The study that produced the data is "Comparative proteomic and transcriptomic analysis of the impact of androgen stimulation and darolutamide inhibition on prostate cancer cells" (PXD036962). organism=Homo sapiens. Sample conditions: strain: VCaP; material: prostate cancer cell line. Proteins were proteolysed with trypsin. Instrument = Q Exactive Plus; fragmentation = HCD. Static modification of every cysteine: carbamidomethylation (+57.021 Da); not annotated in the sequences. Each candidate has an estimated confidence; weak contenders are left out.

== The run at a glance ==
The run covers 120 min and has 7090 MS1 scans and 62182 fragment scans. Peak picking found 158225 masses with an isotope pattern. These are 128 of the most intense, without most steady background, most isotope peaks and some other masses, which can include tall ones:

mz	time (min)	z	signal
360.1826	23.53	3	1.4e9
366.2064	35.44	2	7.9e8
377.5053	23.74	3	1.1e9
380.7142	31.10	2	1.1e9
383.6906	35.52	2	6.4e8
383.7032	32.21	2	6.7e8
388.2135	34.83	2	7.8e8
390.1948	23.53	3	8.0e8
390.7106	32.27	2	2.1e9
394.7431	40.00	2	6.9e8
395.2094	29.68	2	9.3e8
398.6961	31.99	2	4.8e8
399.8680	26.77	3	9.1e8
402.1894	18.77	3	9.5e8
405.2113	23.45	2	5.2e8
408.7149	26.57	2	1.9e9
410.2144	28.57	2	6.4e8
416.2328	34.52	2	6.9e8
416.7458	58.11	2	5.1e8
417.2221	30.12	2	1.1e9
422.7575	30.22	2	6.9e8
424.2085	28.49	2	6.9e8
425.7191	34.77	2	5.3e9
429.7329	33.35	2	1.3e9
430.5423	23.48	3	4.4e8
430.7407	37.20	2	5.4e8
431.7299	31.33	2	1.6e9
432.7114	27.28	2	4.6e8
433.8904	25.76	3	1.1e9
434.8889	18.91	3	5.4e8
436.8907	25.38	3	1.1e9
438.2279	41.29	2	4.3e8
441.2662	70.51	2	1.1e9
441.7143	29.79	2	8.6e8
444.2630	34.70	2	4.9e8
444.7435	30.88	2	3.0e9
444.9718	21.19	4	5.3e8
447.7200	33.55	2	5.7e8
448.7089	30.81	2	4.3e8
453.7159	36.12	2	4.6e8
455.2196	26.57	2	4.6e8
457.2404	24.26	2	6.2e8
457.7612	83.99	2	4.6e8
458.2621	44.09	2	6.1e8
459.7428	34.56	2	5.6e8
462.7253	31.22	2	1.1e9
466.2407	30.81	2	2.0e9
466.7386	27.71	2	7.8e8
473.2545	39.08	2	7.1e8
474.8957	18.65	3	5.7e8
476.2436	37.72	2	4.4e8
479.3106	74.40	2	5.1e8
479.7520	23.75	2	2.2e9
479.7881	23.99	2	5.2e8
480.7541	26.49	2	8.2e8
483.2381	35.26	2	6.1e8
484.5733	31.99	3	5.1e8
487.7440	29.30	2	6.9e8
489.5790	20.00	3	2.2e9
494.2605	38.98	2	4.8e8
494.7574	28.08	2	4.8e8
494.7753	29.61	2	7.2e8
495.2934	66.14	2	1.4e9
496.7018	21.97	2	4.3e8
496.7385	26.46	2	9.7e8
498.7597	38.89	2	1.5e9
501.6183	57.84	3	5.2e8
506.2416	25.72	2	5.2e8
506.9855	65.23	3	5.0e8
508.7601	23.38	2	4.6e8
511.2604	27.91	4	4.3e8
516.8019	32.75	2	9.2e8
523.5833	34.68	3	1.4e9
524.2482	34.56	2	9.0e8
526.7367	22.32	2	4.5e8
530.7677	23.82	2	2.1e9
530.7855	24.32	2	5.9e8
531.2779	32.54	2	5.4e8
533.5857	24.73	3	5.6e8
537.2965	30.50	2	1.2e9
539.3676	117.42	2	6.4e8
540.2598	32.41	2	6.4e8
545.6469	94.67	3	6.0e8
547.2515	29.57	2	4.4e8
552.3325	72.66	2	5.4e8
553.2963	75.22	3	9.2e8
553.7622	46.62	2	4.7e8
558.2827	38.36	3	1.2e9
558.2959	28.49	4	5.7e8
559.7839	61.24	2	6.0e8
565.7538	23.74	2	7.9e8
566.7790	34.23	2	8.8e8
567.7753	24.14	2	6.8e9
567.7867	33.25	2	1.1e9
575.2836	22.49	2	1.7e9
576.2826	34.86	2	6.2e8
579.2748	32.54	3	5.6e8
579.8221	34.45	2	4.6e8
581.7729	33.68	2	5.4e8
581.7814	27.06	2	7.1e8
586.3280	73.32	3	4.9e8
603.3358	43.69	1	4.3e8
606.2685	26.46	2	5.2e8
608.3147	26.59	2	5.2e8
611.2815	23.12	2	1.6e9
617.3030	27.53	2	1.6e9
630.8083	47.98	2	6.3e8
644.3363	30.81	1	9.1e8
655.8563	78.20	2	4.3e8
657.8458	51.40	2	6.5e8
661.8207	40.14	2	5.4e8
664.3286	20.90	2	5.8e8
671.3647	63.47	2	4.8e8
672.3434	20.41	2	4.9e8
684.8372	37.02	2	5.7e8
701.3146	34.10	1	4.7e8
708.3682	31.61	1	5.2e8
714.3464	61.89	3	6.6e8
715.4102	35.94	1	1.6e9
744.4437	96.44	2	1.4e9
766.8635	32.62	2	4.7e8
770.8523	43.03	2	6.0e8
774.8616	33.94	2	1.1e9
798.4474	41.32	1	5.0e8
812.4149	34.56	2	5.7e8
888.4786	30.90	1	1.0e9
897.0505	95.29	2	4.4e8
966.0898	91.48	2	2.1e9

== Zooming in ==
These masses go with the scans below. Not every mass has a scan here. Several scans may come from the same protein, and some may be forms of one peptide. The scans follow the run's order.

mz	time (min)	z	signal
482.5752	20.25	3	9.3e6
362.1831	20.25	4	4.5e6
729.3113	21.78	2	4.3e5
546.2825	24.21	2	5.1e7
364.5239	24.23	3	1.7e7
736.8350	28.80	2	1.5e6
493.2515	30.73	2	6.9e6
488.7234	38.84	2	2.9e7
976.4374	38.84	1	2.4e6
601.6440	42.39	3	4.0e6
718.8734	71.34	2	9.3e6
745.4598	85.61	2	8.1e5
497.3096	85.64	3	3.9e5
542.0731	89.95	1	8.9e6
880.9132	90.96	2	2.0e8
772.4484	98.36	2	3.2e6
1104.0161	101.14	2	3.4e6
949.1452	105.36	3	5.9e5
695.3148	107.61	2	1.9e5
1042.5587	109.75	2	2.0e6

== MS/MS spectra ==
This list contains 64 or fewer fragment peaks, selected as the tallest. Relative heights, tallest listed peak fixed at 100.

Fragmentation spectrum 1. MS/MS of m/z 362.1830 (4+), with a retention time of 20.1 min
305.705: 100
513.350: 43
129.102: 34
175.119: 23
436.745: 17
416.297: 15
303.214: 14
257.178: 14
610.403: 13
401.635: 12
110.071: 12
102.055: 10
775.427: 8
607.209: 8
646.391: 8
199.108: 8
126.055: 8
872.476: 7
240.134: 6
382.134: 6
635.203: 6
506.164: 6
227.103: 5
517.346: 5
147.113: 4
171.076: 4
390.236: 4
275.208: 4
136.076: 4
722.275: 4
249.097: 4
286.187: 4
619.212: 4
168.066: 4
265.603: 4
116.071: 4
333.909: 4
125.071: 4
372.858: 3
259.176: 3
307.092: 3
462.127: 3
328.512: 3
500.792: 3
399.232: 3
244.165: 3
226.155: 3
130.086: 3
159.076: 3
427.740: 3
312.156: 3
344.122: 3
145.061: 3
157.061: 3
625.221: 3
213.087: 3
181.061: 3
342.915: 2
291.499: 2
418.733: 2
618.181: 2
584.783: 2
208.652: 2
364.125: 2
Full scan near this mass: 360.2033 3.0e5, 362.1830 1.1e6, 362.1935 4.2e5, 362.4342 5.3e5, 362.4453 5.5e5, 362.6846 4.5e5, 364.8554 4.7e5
Sequence: NPENHEDPPLKR
Probability: 0.99
Source protein: tRNA (guanine(37)-N(1))-methyltransferase (TRMT5, Q32P41)
Identified fragments: 102.055 (Imm-E) | 110.071 (Imm-H) | 175.119 (y1) | 199.108 (int(PE-CO)) | 208.652 (y3^2) | 213.087 (int(DP)) | 227.103 (int(PE)) | 257.178 (y4^2) | 286.187 (y2-NH3) | 303.214 (y2) | 305.705 (y5^2) | 364.125 (int(HED-H2O)) | 382.134 (int(HED)) | 416.297 (y3) | 418.733 (y7-H2O^2) | 427.740 (y7^2) | 513.350 (y4) | 610.403 (y5) | 722.275 (int(PENHED))

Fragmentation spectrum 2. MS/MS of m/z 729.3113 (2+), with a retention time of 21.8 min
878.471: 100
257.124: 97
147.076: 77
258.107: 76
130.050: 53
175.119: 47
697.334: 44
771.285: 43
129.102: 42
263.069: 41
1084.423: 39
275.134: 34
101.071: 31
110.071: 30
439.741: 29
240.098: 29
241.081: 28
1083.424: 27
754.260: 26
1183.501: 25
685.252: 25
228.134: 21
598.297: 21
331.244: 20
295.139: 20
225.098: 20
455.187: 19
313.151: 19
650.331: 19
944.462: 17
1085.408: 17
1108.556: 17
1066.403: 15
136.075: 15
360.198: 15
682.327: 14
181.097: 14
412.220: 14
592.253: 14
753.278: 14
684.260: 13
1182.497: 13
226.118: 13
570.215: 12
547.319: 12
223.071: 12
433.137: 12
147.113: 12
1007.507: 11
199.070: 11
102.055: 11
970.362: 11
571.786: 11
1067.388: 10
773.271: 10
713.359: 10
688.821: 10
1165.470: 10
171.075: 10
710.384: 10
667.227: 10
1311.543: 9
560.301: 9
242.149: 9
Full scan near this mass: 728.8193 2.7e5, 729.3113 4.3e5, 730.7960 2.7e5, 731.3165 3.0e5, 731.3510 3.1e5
Sequence: HSTENDSPTN(deam)VQQ
Probability: 0.65
Other contenders: HSTEN(deam)DSPTNVQQ, probability 0.15
The peaks do not settle the modification site.
Source protein: Protein farnesyltransferase/geranylgeranyltransferase type-1 subunit alpha (FNTA, P49354)
Identified fragments, assuming the first: 101.071 (Imm-Q) | 102.055 (Imm-E) | 110.071 (Imm-H) | 130.050 (y1-NH3) | 147.076 (y1) | 225.098 (b2) | 257.124 (y2-H2O) | 258.107 (y2-NH3) | 275.134 (y2) | 455.187 (b4) | 592.253 (b11^2) | 667.227 (b6-NH3) | 684.260 (b6) | 753.278 (b7-H2O) | 754.260 (b7-NH3) | 771.285 (b7) | 1066.403 (b10-H2O) | 1067.388 (b10-NH3) | 1084.423 (b10) | 1165.470 (b11-H2O) | 1183.501 (b11) | 1311.543 (b12)

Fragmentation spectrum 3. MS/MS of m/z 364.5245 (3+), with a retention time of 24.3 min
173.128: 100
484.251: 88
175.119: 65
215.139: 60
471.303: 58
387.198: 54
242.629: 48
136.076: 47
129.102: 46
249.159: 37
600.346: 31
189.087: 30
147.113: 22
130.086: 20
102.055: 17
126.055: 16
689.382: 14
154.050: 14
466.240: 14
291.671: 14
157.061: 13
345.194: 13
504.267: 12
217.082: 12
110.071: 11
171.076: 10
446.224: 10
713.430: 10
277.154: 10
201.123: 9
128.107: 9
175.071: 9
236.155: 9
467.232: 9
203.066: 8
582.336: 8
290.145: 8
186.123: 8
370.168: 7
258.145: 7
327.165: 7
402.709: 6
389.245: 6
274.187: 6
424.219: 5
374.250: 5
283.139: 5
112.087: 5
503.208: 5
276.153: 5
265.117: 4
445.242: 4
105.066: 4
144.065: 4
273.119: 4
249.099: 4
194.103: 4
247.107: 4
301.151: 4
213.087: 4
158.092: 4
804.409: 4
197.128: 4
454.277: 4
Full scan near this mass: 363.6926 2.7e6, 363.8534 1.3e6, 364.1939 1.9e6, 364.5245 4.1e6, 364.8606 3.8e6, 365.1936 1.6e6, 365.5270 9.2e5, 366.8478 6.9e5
Sequence: SISDGKDLEK
Probability: 0.98
Source protein: Prostaglandin reductase 1 (PTGR1, Q14914)
Identified fragments: 102.055 (Imm-E) | 129.102 (y1-H2O) | 130.086 (y1-NH3) | 147.113 (y1) | 173.128 (a2) | 201.123 (b2) | 258.145 (y2-H2O) | 276.153 (y2) | 301.151 (int(DGK)) | 345.194 (y6^2) | 402.709 (y7^2) | 446.224 (y8^2) | 504.267 (y4) | 689.382 (y6) | 804.409 (y7)

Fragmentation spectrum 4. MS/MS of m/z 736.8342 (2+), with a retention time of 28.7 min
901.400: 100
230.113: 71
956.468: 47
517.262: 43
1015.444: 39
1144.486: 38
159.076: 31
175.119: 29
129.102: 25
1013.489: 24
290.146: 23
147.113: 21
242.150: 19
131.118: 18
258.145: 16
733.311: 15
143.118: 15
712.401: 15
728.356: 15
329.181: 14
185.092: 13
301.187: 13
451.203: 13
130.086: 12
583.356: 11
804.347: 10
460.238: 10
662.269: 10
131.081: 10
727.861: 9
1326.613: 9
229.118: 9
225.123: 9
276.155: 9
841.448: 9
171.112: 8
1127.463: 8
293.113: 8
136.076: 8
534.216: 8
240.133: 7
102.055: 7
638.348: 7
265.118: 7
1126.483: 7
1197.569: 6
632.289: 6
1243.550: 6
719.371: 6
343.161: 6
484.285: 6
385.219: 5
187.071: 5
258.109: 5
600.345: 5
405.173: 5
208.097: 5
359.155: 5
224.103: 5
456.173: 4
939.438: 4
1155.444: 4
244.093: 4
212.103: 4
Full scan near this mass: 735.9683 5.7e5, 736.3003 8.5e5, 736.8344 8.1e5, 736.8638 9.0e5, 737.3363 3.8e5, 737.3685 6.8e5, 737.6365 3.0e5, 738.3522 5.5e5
Sequence: SAAVENPAAQEDDR
Probability: 0.99
Source protein: Zinc finger protein 618 (ZNF618, Q5T7W0)
Identified fragments: 102.055 (Imm-E) | 131.081 (a2) | 143.118 (int(AV-CO)) | 159.076 (b2) | 171.112 (int(AV)) | 175.119 (y1) | 212.103 (b3-H2O) | 229.118 (int(VE)) | 230.113 (b3) | 240.133 (int(PAA)) | 242.150 (int(AAV)) | 244.093 (int(EN)) | 258.109 (int(QE)) | 290.146 (y2) | 301.187 (a4) | 329.181 (b4) | 343.161 (int(VEN)) | 405.173 (y3) | 451.203 (y8^2) | 534.216 (y4) | 662.269 (y5) | 733.311 (y6) | 804.347 (y7) | 901.400 (y8) | 1015.444 (y9) | 1126.483 (y10-H2O) | 1127.463 (y10-NH3) | 1144.486 (y10) | 1243.550 (y11)

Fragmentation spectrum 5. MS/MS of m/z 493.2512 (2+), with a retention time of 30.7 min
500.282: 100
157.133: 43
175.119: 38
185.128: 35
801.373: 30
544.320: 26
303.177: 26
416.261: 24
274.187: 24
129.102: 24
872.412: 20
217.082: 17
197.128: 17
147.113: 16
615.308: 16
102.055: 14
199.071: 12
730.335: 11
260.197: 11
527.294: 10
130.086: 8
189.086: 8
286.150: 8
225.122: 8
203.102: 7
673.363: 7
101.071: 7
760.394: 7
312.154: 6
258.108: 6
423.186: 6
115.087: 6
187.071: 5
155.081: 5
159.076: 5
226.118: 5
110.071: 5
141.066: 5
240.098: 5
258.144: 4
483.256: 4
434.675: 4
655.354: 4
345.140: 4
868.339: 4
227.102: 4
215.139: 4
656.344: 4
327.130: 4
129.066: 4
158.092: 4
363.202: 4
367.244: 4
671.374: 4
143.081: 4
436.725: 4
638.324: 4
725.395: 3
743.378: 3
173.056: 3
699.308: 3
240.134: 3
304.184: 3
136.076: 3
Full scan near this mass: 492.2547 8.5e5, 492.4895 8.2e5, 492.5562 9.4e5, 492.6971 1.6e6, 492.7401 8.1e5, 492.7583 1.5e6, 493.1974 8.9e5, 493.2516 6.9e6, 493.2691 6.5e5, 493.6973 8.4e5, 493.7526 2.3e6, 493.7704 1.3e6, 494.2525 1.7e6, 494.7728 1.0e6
Sequence: LAADDPEVR
Probability: 0.99
Source protein: Ephrin-A1 (EFNA1, P20827)
Identified fragments: 102.055 (Imm-E) | 115.087 (int(AA-CO)) | 143.081 (int(AA)) | 157.133 (a2) | 158.092 (y1-NH3) | 159.076 (int(AD-CO)) | 175.119 (y1) | 185.128 (b2) | 187.071 (int(AD)) | 227.102 (int(PE)) | 258.108 (int(AAD)) | 274.187 (y2) | 483.256 (y4-NH3) | 500.282 (y4) | 615.308 (y5) | 730.335 (y6) | 801.373 (y7) | 872.412 (y8)

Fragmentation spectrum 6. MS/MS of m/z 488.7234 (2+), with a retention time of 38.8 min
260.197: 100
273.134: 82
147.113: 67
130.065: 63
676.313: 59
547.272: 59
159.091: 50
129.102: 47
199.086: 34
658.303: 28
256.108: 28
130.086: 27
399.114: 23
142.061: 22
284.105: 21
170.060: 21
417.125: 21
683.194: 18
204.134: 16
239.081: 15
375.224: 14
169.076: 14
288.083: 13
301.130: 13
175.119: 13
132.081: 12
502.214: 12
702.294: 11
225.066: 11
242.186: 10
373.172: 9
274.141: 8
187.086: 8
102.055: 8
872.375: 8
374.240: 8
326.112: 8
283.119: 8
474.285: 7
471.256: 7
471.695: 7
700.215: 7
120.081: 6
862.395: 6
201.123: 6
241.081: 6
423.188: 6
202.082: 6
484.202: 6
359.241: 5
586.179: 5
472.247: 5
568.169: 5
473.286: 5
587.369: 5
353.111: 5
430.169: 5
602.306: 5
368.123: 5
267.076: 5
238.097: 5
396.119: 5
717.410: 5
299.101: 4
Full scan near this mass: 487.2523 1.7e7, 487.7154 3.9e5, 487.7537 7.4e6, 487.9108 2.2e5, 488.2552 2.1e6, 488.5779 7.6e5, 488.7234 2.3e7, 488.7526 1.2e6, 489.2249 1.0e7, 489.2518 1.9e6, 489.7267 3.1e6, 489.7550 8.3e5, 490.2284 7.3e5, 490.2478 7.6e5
Sequence: NWEGDDIK
Probability: 0.99
Source protein: Rho guanine nucleotide exchange factor 7 (ARHGEF7, Q14155)
Identified fragments: 102.055 (Imm-E) | 129.102 (y1-H2O) | 130.086 (y1-NH3) | 147.113 (y1) | 159.091 (Imm-W) | 242.186 (y2-H2O) | 260.197 (y2) | 273.134 (a2) | 274.141 (y5^2) | 283.119 (b2-H2O) | 284.105 (b2-NH3) | 288.083 (int(GDD)) | 301.130 (b2) | 375.224 (y3) | 417.125 (int(EGDD)) | 423.188 (y7-NH3^2) | 430.169 (b3) | 472.247 (y4-H2O) | 547.272 (y5) | 658.303 (y6-H2O) | 676.313 (y6) | 700.215 (b6-NH3) | 862.395 (y7)

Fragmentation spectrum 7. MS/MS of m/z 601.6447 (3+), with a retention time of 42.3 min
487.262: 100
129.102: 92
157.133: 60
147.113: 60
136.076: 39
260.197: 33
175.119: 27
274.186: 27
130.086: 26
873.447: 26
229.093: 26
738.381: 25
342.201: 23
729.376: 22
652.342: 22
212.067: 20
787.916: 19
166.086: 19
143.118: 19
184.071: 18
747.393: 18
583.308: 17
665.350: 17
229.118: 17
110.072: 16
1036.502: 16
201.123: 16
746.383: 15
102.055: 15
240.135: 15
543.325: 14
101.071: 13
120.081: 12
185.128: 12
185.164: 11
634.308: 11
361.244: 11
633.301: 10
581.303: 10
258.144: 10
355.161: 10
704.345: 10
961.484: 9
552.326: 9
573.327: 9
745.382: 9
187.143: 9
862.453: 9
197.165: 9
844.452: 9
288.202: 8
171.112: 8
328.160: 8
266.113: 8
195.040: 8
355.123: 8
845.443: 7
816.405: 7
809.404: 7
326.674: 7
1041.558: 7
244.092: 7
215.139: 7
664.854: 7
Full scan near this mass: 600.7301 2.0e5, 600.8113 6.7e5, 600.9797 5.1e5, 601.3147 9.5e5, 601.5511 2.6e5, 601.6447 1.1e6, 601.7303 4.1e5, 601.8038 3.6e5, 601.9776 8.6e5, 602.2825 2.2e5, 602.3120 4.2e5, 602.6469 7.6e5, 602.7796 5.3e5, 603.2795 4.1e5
Sequence: NNVEQDLKEKEDTIK
Probability: 0.99
Source protein: Epidermal growth factor receptor substrate 15 (EPS15, P42566)
Identified fragments: 101.071 (Imm-Q) | 102.055 (Imm-E) | 129.102 (y1-H2O) | 130.086 (y1-NH3) | 147.113 (y1) | 212.067 (b2-NH3) | 229.093 (b2) | 260.197 (y2) | 328.160 (b3) | 361.244 (y3) | 487.262 (y8-NH3^2) | 664.854 (y11-H2O^2) | 665.350 (y11-NH3^2) | 729.376 (y12-H2O^2) | 738.381 (y12^2) | 787.916 (y13^2) | 862.453 (y7)

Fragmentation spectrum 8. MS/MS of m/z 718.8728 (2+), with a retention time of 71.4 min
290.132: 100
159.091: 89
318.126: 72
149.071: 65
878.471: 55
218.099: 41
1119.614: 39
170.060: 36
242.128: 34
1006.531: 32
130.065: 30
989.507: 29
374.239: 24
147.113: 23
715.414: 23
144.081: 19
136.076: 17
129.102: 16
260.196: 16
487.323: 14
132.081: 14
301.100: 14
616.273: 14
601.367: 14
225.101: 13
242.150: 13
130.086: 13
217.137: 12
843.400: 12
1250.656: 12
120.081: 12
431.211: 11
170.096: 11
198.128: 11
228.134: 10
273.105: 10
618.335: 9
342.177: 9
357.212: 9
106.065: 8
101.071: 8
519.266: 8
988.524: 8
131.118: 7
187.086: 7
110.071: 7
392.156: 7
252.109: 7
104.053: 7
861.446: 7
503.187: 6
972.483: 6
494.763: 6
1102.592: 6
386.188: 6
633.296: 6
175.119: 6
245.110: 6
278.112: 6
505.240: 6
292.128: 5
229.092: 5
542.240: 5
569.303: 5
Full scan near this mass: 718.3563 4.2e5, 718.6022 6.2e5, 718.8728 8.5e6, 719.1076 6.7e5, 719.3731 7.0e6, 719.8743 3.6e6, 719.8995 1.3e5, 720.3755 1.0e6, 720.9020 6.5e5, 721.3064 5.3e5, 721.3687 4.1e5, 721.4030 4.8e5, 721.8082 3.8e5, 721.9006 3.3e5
Sequence: WMIQYNNLNLK
Probability: 0.99
Source protein: C-1-tetrahydrofolate synthase, cytoplasmic (MTHFD1, P11586)
Identified fragments: 101.071 (Imm-Q) | 104.053 (Imm-M) | 129.102 (y1-H2O) | 130.086 (y1-NH3) | 136.076 (Imm-Y) | 147.113 (y1) | 159.091 (Imm-W) | 228.134 (int(NL)) | 229.092 (int(NN)) | 242.150 (int(IQ)) | 260.196 (y2) | 278.112 (int(YN)) | 290.132 (a2) | 292.128 (int(QY)) | 318.126 (b2) | 342.177 (int(NNL)) | 357.212 (y3-NH3) | 374.239 (y3) | 392.156 (int(YNN)) | 431.211 (b3) | 487.323 (y4) | 505.240 (int(YNNL)) | 542.240 (b4-NH3) | 601.367 (y5) | 715.414 (y6) | 861.446 (y7-NH3) | 878.471 (y7) | 989.507 (y8-NH3) | 1006.531 (y8) | 1102.592 (y9-NH3) | 1119.614 (y9) | 1250.656 (y10)

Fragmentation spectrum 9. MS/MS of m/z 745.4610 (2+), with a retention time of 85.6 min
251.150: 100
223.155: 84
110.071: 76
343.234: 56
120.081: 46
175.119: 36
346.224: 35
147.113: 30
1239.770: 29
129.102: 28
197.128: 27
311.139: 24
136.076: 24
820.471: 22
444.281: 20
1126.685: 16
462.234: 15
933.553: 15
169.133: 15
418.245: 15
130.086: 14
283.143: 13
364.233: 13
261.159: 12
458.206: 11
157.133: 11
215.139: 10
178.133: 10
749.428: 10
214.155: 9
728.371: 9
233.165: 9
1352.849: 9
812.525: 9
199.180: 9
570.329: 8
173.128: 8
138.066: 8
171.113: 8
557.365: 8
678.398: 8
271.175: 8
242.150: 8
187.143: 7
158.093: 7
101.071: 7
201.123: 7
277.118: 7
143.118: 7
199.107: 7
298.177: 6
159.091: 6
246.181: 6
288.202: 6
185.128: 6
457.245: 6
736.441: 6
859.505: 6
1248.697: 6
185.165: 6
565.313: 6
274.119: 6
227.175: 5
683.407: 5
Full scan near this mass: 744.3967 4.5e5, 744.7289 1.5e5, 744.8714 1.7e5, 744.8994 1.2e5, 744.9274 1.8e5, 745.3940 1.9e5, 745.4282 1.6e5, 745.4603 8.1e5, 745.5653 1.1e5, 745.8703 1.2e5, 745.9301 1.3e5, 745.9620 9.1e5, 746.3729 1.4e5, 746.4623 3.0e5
Sequence: HLLSNLAAILTPVK
Probability: 0.99
Source protein: Zinc finger protein 618 (ZNF618, Q5T7W0)
Identified fragments: 110.071 (Imm-H) | 129.102 (y1-H2O) | 130.086 (y1-NH3) | 147.113 (y1) | 157.133 (int(LA-CO)) | 169.133 (int(PV-CO)) | 171.113 (int(TP-CO)) | 173.128 (int(LS-CO)) | 185.128 (int(LA)) | 187.143 (int(LT-CO)) | 197.128 (int(PV)) | 199.107 (int(TP)) | 199.180 (int(LL-CO)) | 201.123 (int(LS)) | 215.139 (int(LT)) | 223.155 (a2) | 227.175 (int(LL)) | 246.181 (y2) | 251.150 (b2) | 298.177 (int(TPV)) | 343.234 (y3) | 346.224 (b3-H2O) | 364.233 (b3) | 444.281 (y4) | 557.365 (y5) | 565.313 (b5) | 678.398 (b6) | 749.428 (b7) | 812.525 (y8) | 820.471 (b8) | 933.553 (b9) | 1126.685 (y11) | 1239.770 (y12) | 1352.849 (y13)

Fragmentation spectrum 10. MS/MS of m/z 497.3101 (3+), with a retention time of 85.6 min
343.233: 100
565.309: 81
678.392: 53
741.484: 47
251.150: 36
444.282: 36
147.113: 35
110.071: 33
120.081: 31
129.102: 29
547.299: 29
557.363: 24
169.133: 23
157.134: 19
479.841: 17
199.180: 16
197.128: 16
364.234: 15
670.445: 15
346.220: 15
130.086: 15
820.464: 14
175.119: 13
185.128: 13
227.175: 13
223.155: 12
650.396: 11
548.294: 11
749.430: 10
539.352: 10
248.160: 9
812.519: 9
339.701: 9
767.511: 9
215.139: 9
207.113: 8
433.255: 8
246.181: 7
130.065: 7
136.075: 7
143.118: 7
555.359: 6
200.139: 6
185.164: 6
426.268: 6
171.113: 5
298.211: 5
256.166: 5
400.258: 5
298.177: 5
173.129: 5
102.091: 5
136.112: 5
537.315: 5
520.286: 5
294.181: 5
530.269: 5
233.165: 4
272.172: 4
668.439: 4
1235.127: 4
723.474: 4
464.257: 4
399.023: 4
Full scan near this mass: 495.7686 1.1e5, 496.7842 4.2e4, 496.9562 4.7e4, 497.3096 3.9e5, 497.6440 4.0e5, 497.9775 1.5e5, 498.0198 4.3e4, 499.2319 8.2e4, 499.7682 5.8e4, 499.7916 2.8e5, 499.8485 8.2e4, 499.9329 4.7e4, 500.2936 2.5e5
Same neutral mass as scan 9, in a different charge state and at about the same time. Shared peaks include scan 9's b7, b8, y1, y2, y3, y4, y5 and y8.
Sequence: HLLSNLAAILTPVK
Probability: 0.99
Source protein: Zinc finger protein 618 (ZNF618, Q5T7W0)
Identified fragments: 110.071 (Imm-H) | 129.102 (y1-H2O) | 130.086 (y1-NH3) | 147.113 (y1) | 157.134 (int(LA-CO)) | 169.133 (int(PV-CO)) | 185.128 (int(LA)) | 197.128 (int(PV)) | 199.180 (int(LL-CO)) | 215.139 (int(LT)) | 223.155 (a2) | 227.175 (int(LL)) | 246.181 (y2) | 251.150 (b2) | 256.166 (int(LAA)) | 298.177 (int(TPV)) | 298.211 (int(AIL)) | 339.701 (b6^2) | 343.233 (y3) | 346.220 (b3-H2O) | 364.234 (b3) | 426.268 (y4-H2O) | 433.255 (b4-H2O) | 444.282 (y4) | 537.315 (a5) | 539.352 (y5-H2O) | 547.299 (b5-H2O) | 557.363 (y5) | 565.309 (b5) | 650.396 (a6) | 670.445 (y6) | 678.392 (b6) | 723.474 (y7-H2O) | 741.484 (y7) | 749.430 (b7) | 812.519 (y8) | 820.464 (b8)

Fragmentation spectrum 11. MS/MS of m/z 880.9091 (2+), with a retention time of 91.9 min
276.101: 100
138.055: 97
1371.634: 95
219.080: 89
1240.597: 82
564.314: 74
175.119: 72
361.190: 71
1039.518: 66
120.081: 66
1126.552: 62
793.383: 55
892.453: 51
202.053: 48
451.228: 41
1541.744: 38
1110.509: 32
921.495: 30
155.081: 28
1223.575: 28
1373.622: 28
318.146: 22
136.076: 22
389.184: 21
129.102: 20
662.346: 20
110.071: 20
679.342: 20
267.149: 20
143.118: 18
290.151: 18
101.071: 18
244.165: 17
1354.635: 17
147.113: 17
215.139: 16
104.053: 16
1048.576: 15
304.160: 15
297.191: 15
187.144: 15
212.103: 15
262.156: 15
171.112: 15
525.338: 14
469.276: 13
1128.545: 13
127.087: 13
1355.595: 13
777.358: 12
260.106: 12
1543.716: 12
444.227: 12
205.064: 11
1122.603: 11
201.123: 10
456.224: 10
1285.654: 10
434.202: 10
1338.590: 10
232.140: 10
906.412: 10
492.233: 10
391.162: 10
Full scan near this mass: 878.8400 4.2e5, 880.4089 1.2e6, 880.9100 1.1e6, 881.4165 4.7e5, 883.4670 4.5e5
Sequence: FFQDIGFEDGWLMR
Probability: 0.95
Source protein: Lysosomal phospholipase A and acyltransferase (PLA2G15, Q8NCC3)
Identified fragments: 101.071 (Imm-Q) | 104.053 (Imm-M) | 120.081 (Imm-F) | 175.119 (y1) | 267.149 (a2) | 662.346 (y5) | 777.358 (y6) | 906.412 (y7) | 1110.509 (y9) | 1223.575 (y10) | 1338.590 (y11)

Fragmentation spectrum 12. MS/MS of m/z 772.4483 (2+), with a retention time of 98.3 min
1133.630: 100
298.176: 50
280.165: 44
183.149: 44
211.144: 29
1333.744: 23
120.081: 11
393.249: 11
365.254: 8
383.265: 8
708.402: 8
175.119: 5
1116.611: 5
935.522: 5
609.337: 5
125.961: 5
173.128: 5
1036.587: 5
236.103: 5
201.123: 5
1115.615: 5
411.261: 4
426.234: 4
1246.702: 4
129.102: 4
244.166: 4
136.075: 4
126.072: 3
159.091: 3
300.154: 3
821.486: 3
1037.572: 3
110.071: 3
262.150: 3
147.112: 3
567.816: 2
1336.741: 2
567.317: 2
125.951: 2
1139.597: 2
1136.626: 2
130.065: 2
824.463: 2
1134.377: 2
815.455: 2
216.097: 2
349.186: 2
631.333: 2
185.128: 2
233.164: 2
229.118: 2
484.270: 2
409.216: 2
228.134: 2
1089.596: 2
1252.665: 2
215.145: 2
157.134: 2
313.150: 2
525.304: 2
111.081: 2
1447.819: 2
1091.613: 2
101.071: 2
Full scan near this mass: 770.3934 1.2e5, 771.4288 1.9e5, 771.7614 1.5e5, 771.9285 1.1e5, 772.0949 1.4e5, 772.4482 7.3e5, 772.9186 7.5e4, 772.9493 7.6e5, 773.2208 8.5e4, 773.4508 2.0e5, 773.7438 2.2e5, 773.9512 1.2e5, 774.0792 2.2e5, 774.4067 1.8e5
Sequence: PISIPTNLVSLFSR
Probability: 0.99
Source protein: Protein PAT1 homolog 1 (PATL1, Q86TB9)
Identified fragments: 120.081 (Imm-F) | 173.128 (int(IS-CO)) | 175.119 (y1) | 183.149 (a2) | 201.123 (int(IS)) | 211.144 (b2) | 216.097 (int(TN)) | 228.134 (int(NL)) | 262.150 (y2) | 280.165 (b3-H2O) | 298.176 (b3) | 313.150 (int(PTN)) | 383.265 (a4) | 393.249 (b4-H2O) | 409.216 (y3) | 411.261 (b4) | 426.234 (int(IPTN)) | 525.304 (int(PTNLV)) | 567.317 (y10^2) | 567.816 (y10^2 isotope) | 609.337 (y5) | 708.402 (y6) | 821.486 (y7) | 935.522 (y8) | 1115.615 (y10-H2O) | 1116.611 (y10-NH3) | 1133.630 (y10) | 1246.702 (y11) | 1333.744 (y12)

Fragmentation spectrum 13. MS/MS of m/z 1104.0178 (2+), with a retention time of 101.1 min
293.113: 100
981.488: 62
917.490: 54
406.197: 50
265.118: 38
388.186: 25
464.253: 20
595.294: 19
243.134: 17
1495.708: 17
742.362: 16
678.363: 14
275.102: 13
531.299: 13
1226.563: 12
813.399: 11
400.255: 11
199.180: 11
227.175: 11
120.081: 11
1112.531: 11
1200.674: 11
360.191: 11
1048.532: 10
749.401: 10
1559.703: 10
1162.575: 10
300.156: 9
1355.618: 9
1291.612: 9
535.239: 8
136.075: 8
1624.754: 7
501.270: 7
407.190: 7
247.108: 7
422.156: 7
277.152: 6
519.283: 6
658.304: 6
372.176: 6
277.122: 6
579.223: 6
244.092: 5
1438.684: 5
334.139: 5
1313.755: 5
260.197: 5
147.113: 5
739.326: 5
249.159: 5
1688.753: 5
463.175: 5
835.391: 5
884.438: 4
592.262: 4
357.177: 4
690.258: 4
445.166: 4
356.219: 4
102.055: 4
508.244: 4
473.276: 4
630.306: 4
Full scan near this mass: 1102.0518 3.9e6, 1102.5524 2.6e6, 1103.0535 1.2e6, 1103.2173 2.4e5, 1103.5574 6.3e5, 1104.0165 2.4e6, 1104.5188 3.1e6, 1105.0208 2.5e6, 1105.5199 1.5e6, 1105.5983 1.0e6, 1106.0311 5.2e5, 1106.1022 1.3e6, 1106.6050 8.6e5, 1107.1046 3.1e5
Sequence: EYIIEGFENMPAAFMGM(ox)LK
Probability: 0.98
Source protein: Prostaglandin reductase 1 (PTGR1, Q14914)
Identified fragments: 102.055 (a1) | 120.081 (Imm-F) | 136.075 (Imm-Y) | 147.113 (y1) | 199.180 (int(II-CO)) | 227.175 (int(II)) | 243.134 (int(IE)) | 244.092 (int(EN)) | 249.159 (int(YI-CO)) | 260.197 (y2) | 265.118 (a2) | 275.102 (b2-H2O) | 277.152 (int(YI)) | 293.113 (b2) | 300.156 (int(IEG)) | 334.139 (int(EGF)) | 356.219 (int(IIE)) | 388.186 (b3-H2O) | 400.255 (y4-CH4SO) | 406.197 (b3) | 464.253 (y4) | 501.270 (b4-H2O) | 519.283 (b4) | 531.299 (y5-CH4SO) | 595.294 (y5) | 678.363 (y6-CH4SO) | 742.362 (y6) | 749.401 (y7-CH4SO) | 813.399 (y7) | 884.438 (y8) | 917.490 (y9-CH4SO) | 981.488 (y9) | 1048.532 (y10-CH4SO) | 1112.531 (y10) | 1162.575 (y11-CH4SO) | 1291.612 (y12-CH4SO) | 1355.618 (y12) | 1438.684 (y13-CH4SO) | 1495.708 (y14-CH4SO) | 1559.703 (y14) | 1624.754 (y15-CH4SO) | 1688.753 (y15)

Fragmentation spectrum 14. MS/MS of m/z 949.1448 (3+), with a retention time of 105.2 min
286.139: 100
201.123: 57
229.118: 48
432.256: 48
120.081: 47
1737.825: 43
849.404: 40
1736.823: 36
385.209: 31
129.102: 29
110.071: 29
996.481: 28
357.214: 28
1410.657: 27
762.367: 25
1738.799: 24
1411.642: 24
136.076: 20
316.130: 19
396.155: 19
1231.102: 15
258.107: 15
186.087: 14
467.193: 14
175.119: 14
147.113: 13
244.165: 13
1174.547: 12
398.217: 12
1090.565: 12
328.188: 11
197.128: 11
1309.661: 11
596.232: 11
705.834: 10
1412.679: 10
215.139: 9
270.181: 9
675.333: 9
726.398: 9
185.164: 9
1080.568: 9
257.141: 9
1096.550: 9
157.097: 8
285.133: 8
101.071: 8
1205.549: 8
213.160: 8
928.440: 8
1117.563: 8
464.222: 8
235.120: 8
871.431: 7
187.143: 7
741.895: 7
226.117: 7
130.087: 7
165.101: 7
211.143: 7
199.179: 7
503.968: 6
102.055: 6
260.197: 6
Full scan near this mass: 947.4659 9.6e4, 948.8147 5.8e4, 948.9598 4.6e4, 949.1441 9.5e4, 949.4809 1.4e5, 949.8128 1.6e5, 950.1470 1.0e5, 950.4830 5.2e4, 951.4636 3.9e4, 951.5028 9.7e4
Sequence: DLGVLDVIFHPTQPW(diox)VFSSGADGTVR
Probability: 0.40
Source protein: Ribosome biogenesis protein BOP1 (BOP1, Q14137), if the peptide is right
Identified fragments: 101.071 (Imm-Q) | 110.071 (Imm-H) | 120.081 (Imm-F) | 129.102 (int(GV-CO)) | 157.097 (int(GV)) | 175.119 (y1) | 185.164 (int(VL-CO)) | 201.123 (a2) | 213.160 (int(VL)) | 226.117 (int(QP)) | 229.118 (b2) | 235.120 (int(HP)) | 257.141 (int(FH-CO)) | 270.181 (int(LGV)) | 285.133 (int(FH)) | 286.139 (b3) | 316.130 (int(PW(diox))) | 328.188 (int(VLD)) | 357.214 (a4) | 385.209 (b4) | 398.217 (int(IFH)) | 432.256 (y4) | 464.222 (int(HPTQ)) | 675.333 (y7) | 705.834 (y13^2) | 762.367 (y8) | 849.404 (y9) | 928.440 (y17-H2O^2) | 996.481 (y10) | 1231.102 (y22^2) | 1410.657 (y13) | 1736.823 (y16) | 1737.825 (y16 isotope)

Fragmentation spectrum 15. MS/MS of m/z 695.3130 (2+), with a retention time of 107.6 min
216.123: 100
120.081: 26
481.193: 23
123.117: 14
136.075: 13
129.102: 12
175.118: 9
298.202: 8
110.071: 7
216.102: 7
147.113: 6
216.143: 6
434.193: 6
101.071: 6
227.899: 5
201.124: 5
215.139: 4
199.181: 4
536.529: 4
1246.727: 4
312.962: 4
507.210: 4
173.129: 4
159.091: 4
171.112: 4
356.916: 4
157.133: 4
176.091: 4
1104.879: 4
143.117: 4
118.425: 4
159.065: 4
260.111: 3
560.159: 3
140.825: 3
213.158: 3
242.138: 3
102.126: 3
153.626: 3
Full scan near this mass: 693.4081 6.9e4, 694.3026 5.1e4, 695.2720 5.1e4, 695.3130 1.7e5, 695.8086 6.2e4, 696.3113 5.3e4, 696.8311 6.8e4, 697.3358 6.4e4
Sequence: no confident match

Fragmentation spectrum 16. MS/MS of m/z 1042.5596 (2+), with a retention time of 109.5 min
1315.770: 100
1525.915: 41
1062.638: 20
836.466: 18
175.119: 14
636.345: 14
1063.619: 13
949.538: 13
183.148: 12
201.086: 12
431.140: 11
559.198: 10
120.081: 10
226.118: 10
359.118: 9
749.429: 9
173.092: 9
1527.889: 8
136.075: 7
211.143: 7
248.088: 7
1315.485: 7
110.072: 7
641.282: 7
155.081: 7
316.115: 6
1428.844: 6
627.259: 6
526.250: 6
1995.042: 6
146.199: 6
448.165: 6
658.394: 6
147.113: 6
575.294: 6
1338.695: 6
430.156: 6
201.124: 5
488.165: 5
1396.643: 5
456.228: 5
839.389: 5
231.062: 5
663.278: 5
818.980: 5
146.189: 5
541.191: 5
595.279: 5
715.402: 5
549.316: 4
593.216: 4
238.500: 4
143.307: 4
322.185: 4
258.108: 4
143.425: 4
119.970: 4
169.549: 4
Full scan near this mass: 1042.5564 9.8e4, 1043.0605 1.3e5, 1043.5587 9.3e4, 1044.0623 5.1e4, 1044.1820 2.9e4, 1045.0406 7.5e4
Sequence: AEDDQPLPGVLLSLSGGLFR
Probability: 0.99
Source protein: BOS complex subunit NOMO1 (NOMO1, Q15155) (or a close relative)
Identified fragments: 120.081 (Imm-F) | 155.081 (int(PG)) | 173.092 (a2) | 175.119 (y1) | 183.148 (int(PL-CO)) | 201.086 (b2) | 201.124 (int(LS)) | 211.143 (int(PL)) | 226.118 (int(QP)) | 231.062 (int(DD)) | 316.115 (b3) | 322.185 (y2) | 359.118 (int(DDQ)) | 431.140 (b4) | 488.165 (int(EDDQ)) | 541.191 (b5-H2O) | 549.316 (y5) | 559.198 (b5) | 636.345 (y6) | 658.394 (y13^2) | 749.429 (y7) | 818.980 (y16-NH3^2) | 836.466 (y8) | 949.538 (y9) | 1062.638 (y10) | 1315.770 (y13) | 1428.844 (y14) | 1525.915 (y15) | 1995.042 (y19-H2O)

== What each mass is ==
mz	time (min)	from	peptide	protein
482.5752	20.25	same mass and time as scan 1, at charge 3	NPENHEDPPLKR	TRMT5
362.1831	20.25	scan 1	NPENHEDPPLKR	TRMT5
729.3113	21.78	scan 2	HSTENDSPTN(deam)VQQ (site uncertain)	FNTA
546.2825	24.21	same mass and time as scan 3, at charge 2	SISDGKDLEK	PTGR1
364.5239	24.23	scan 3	SISDGKDLEK	PTGR1
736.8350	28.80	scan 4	SAAVENPAAQEDDR	ZNF618
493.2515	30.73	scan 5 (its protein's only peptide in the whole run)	LAADDPEVR	EFNA1 (rests on one peptide)
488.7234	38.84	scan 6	NWEGDDIK	ARHGEF7
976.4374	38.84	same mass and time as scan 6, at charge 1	NWEGDDIK	ARHGEF7
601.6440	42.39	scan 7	NNVEQDLKEKEDTIK	EPS15
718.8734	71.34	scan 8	WMIQYNNLNLK	MTHFD1
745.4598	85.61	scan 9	HLLSNLAAILTPVK	ZNF618
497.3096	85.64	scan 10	HLLSNLAAILTPVK	ZNF618
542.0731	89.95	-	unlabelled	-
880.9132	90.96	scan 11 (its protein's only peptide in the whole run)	FFQDIGFEDGWLMR	PLA2G15 (rests on one peptide)
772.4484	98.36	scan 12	PISIPTNLVSLFSR	PATL1
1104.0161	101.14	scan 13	EYIIEGFENMPAAFMGM(ox)LK	PTGR1
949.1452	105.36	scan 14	DLGVLDVIFHPTQPW(diox)VFSSGADGTVR (only a guess)	BOP1, if the peptide is right
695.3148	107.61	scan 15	unlabelled	-
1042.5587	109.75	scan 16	AEDDQPLPGVLLSLSGGLFR	NOMO1 (or a close relative)

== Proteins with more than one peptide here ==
- Scans 3 and 13: 2 peptides of Prostaglandin reductase 1 (PTGR1, Q14914). These scans cover residues 95-104 and 300-318 of its 329 residues.
- Scans 4, 9 and 10: 2 peptides of Zinc finger protein 618 (ZNF618, Q5T7W0). These scans cover residues 730-743 and 855-868 of its 954 residues.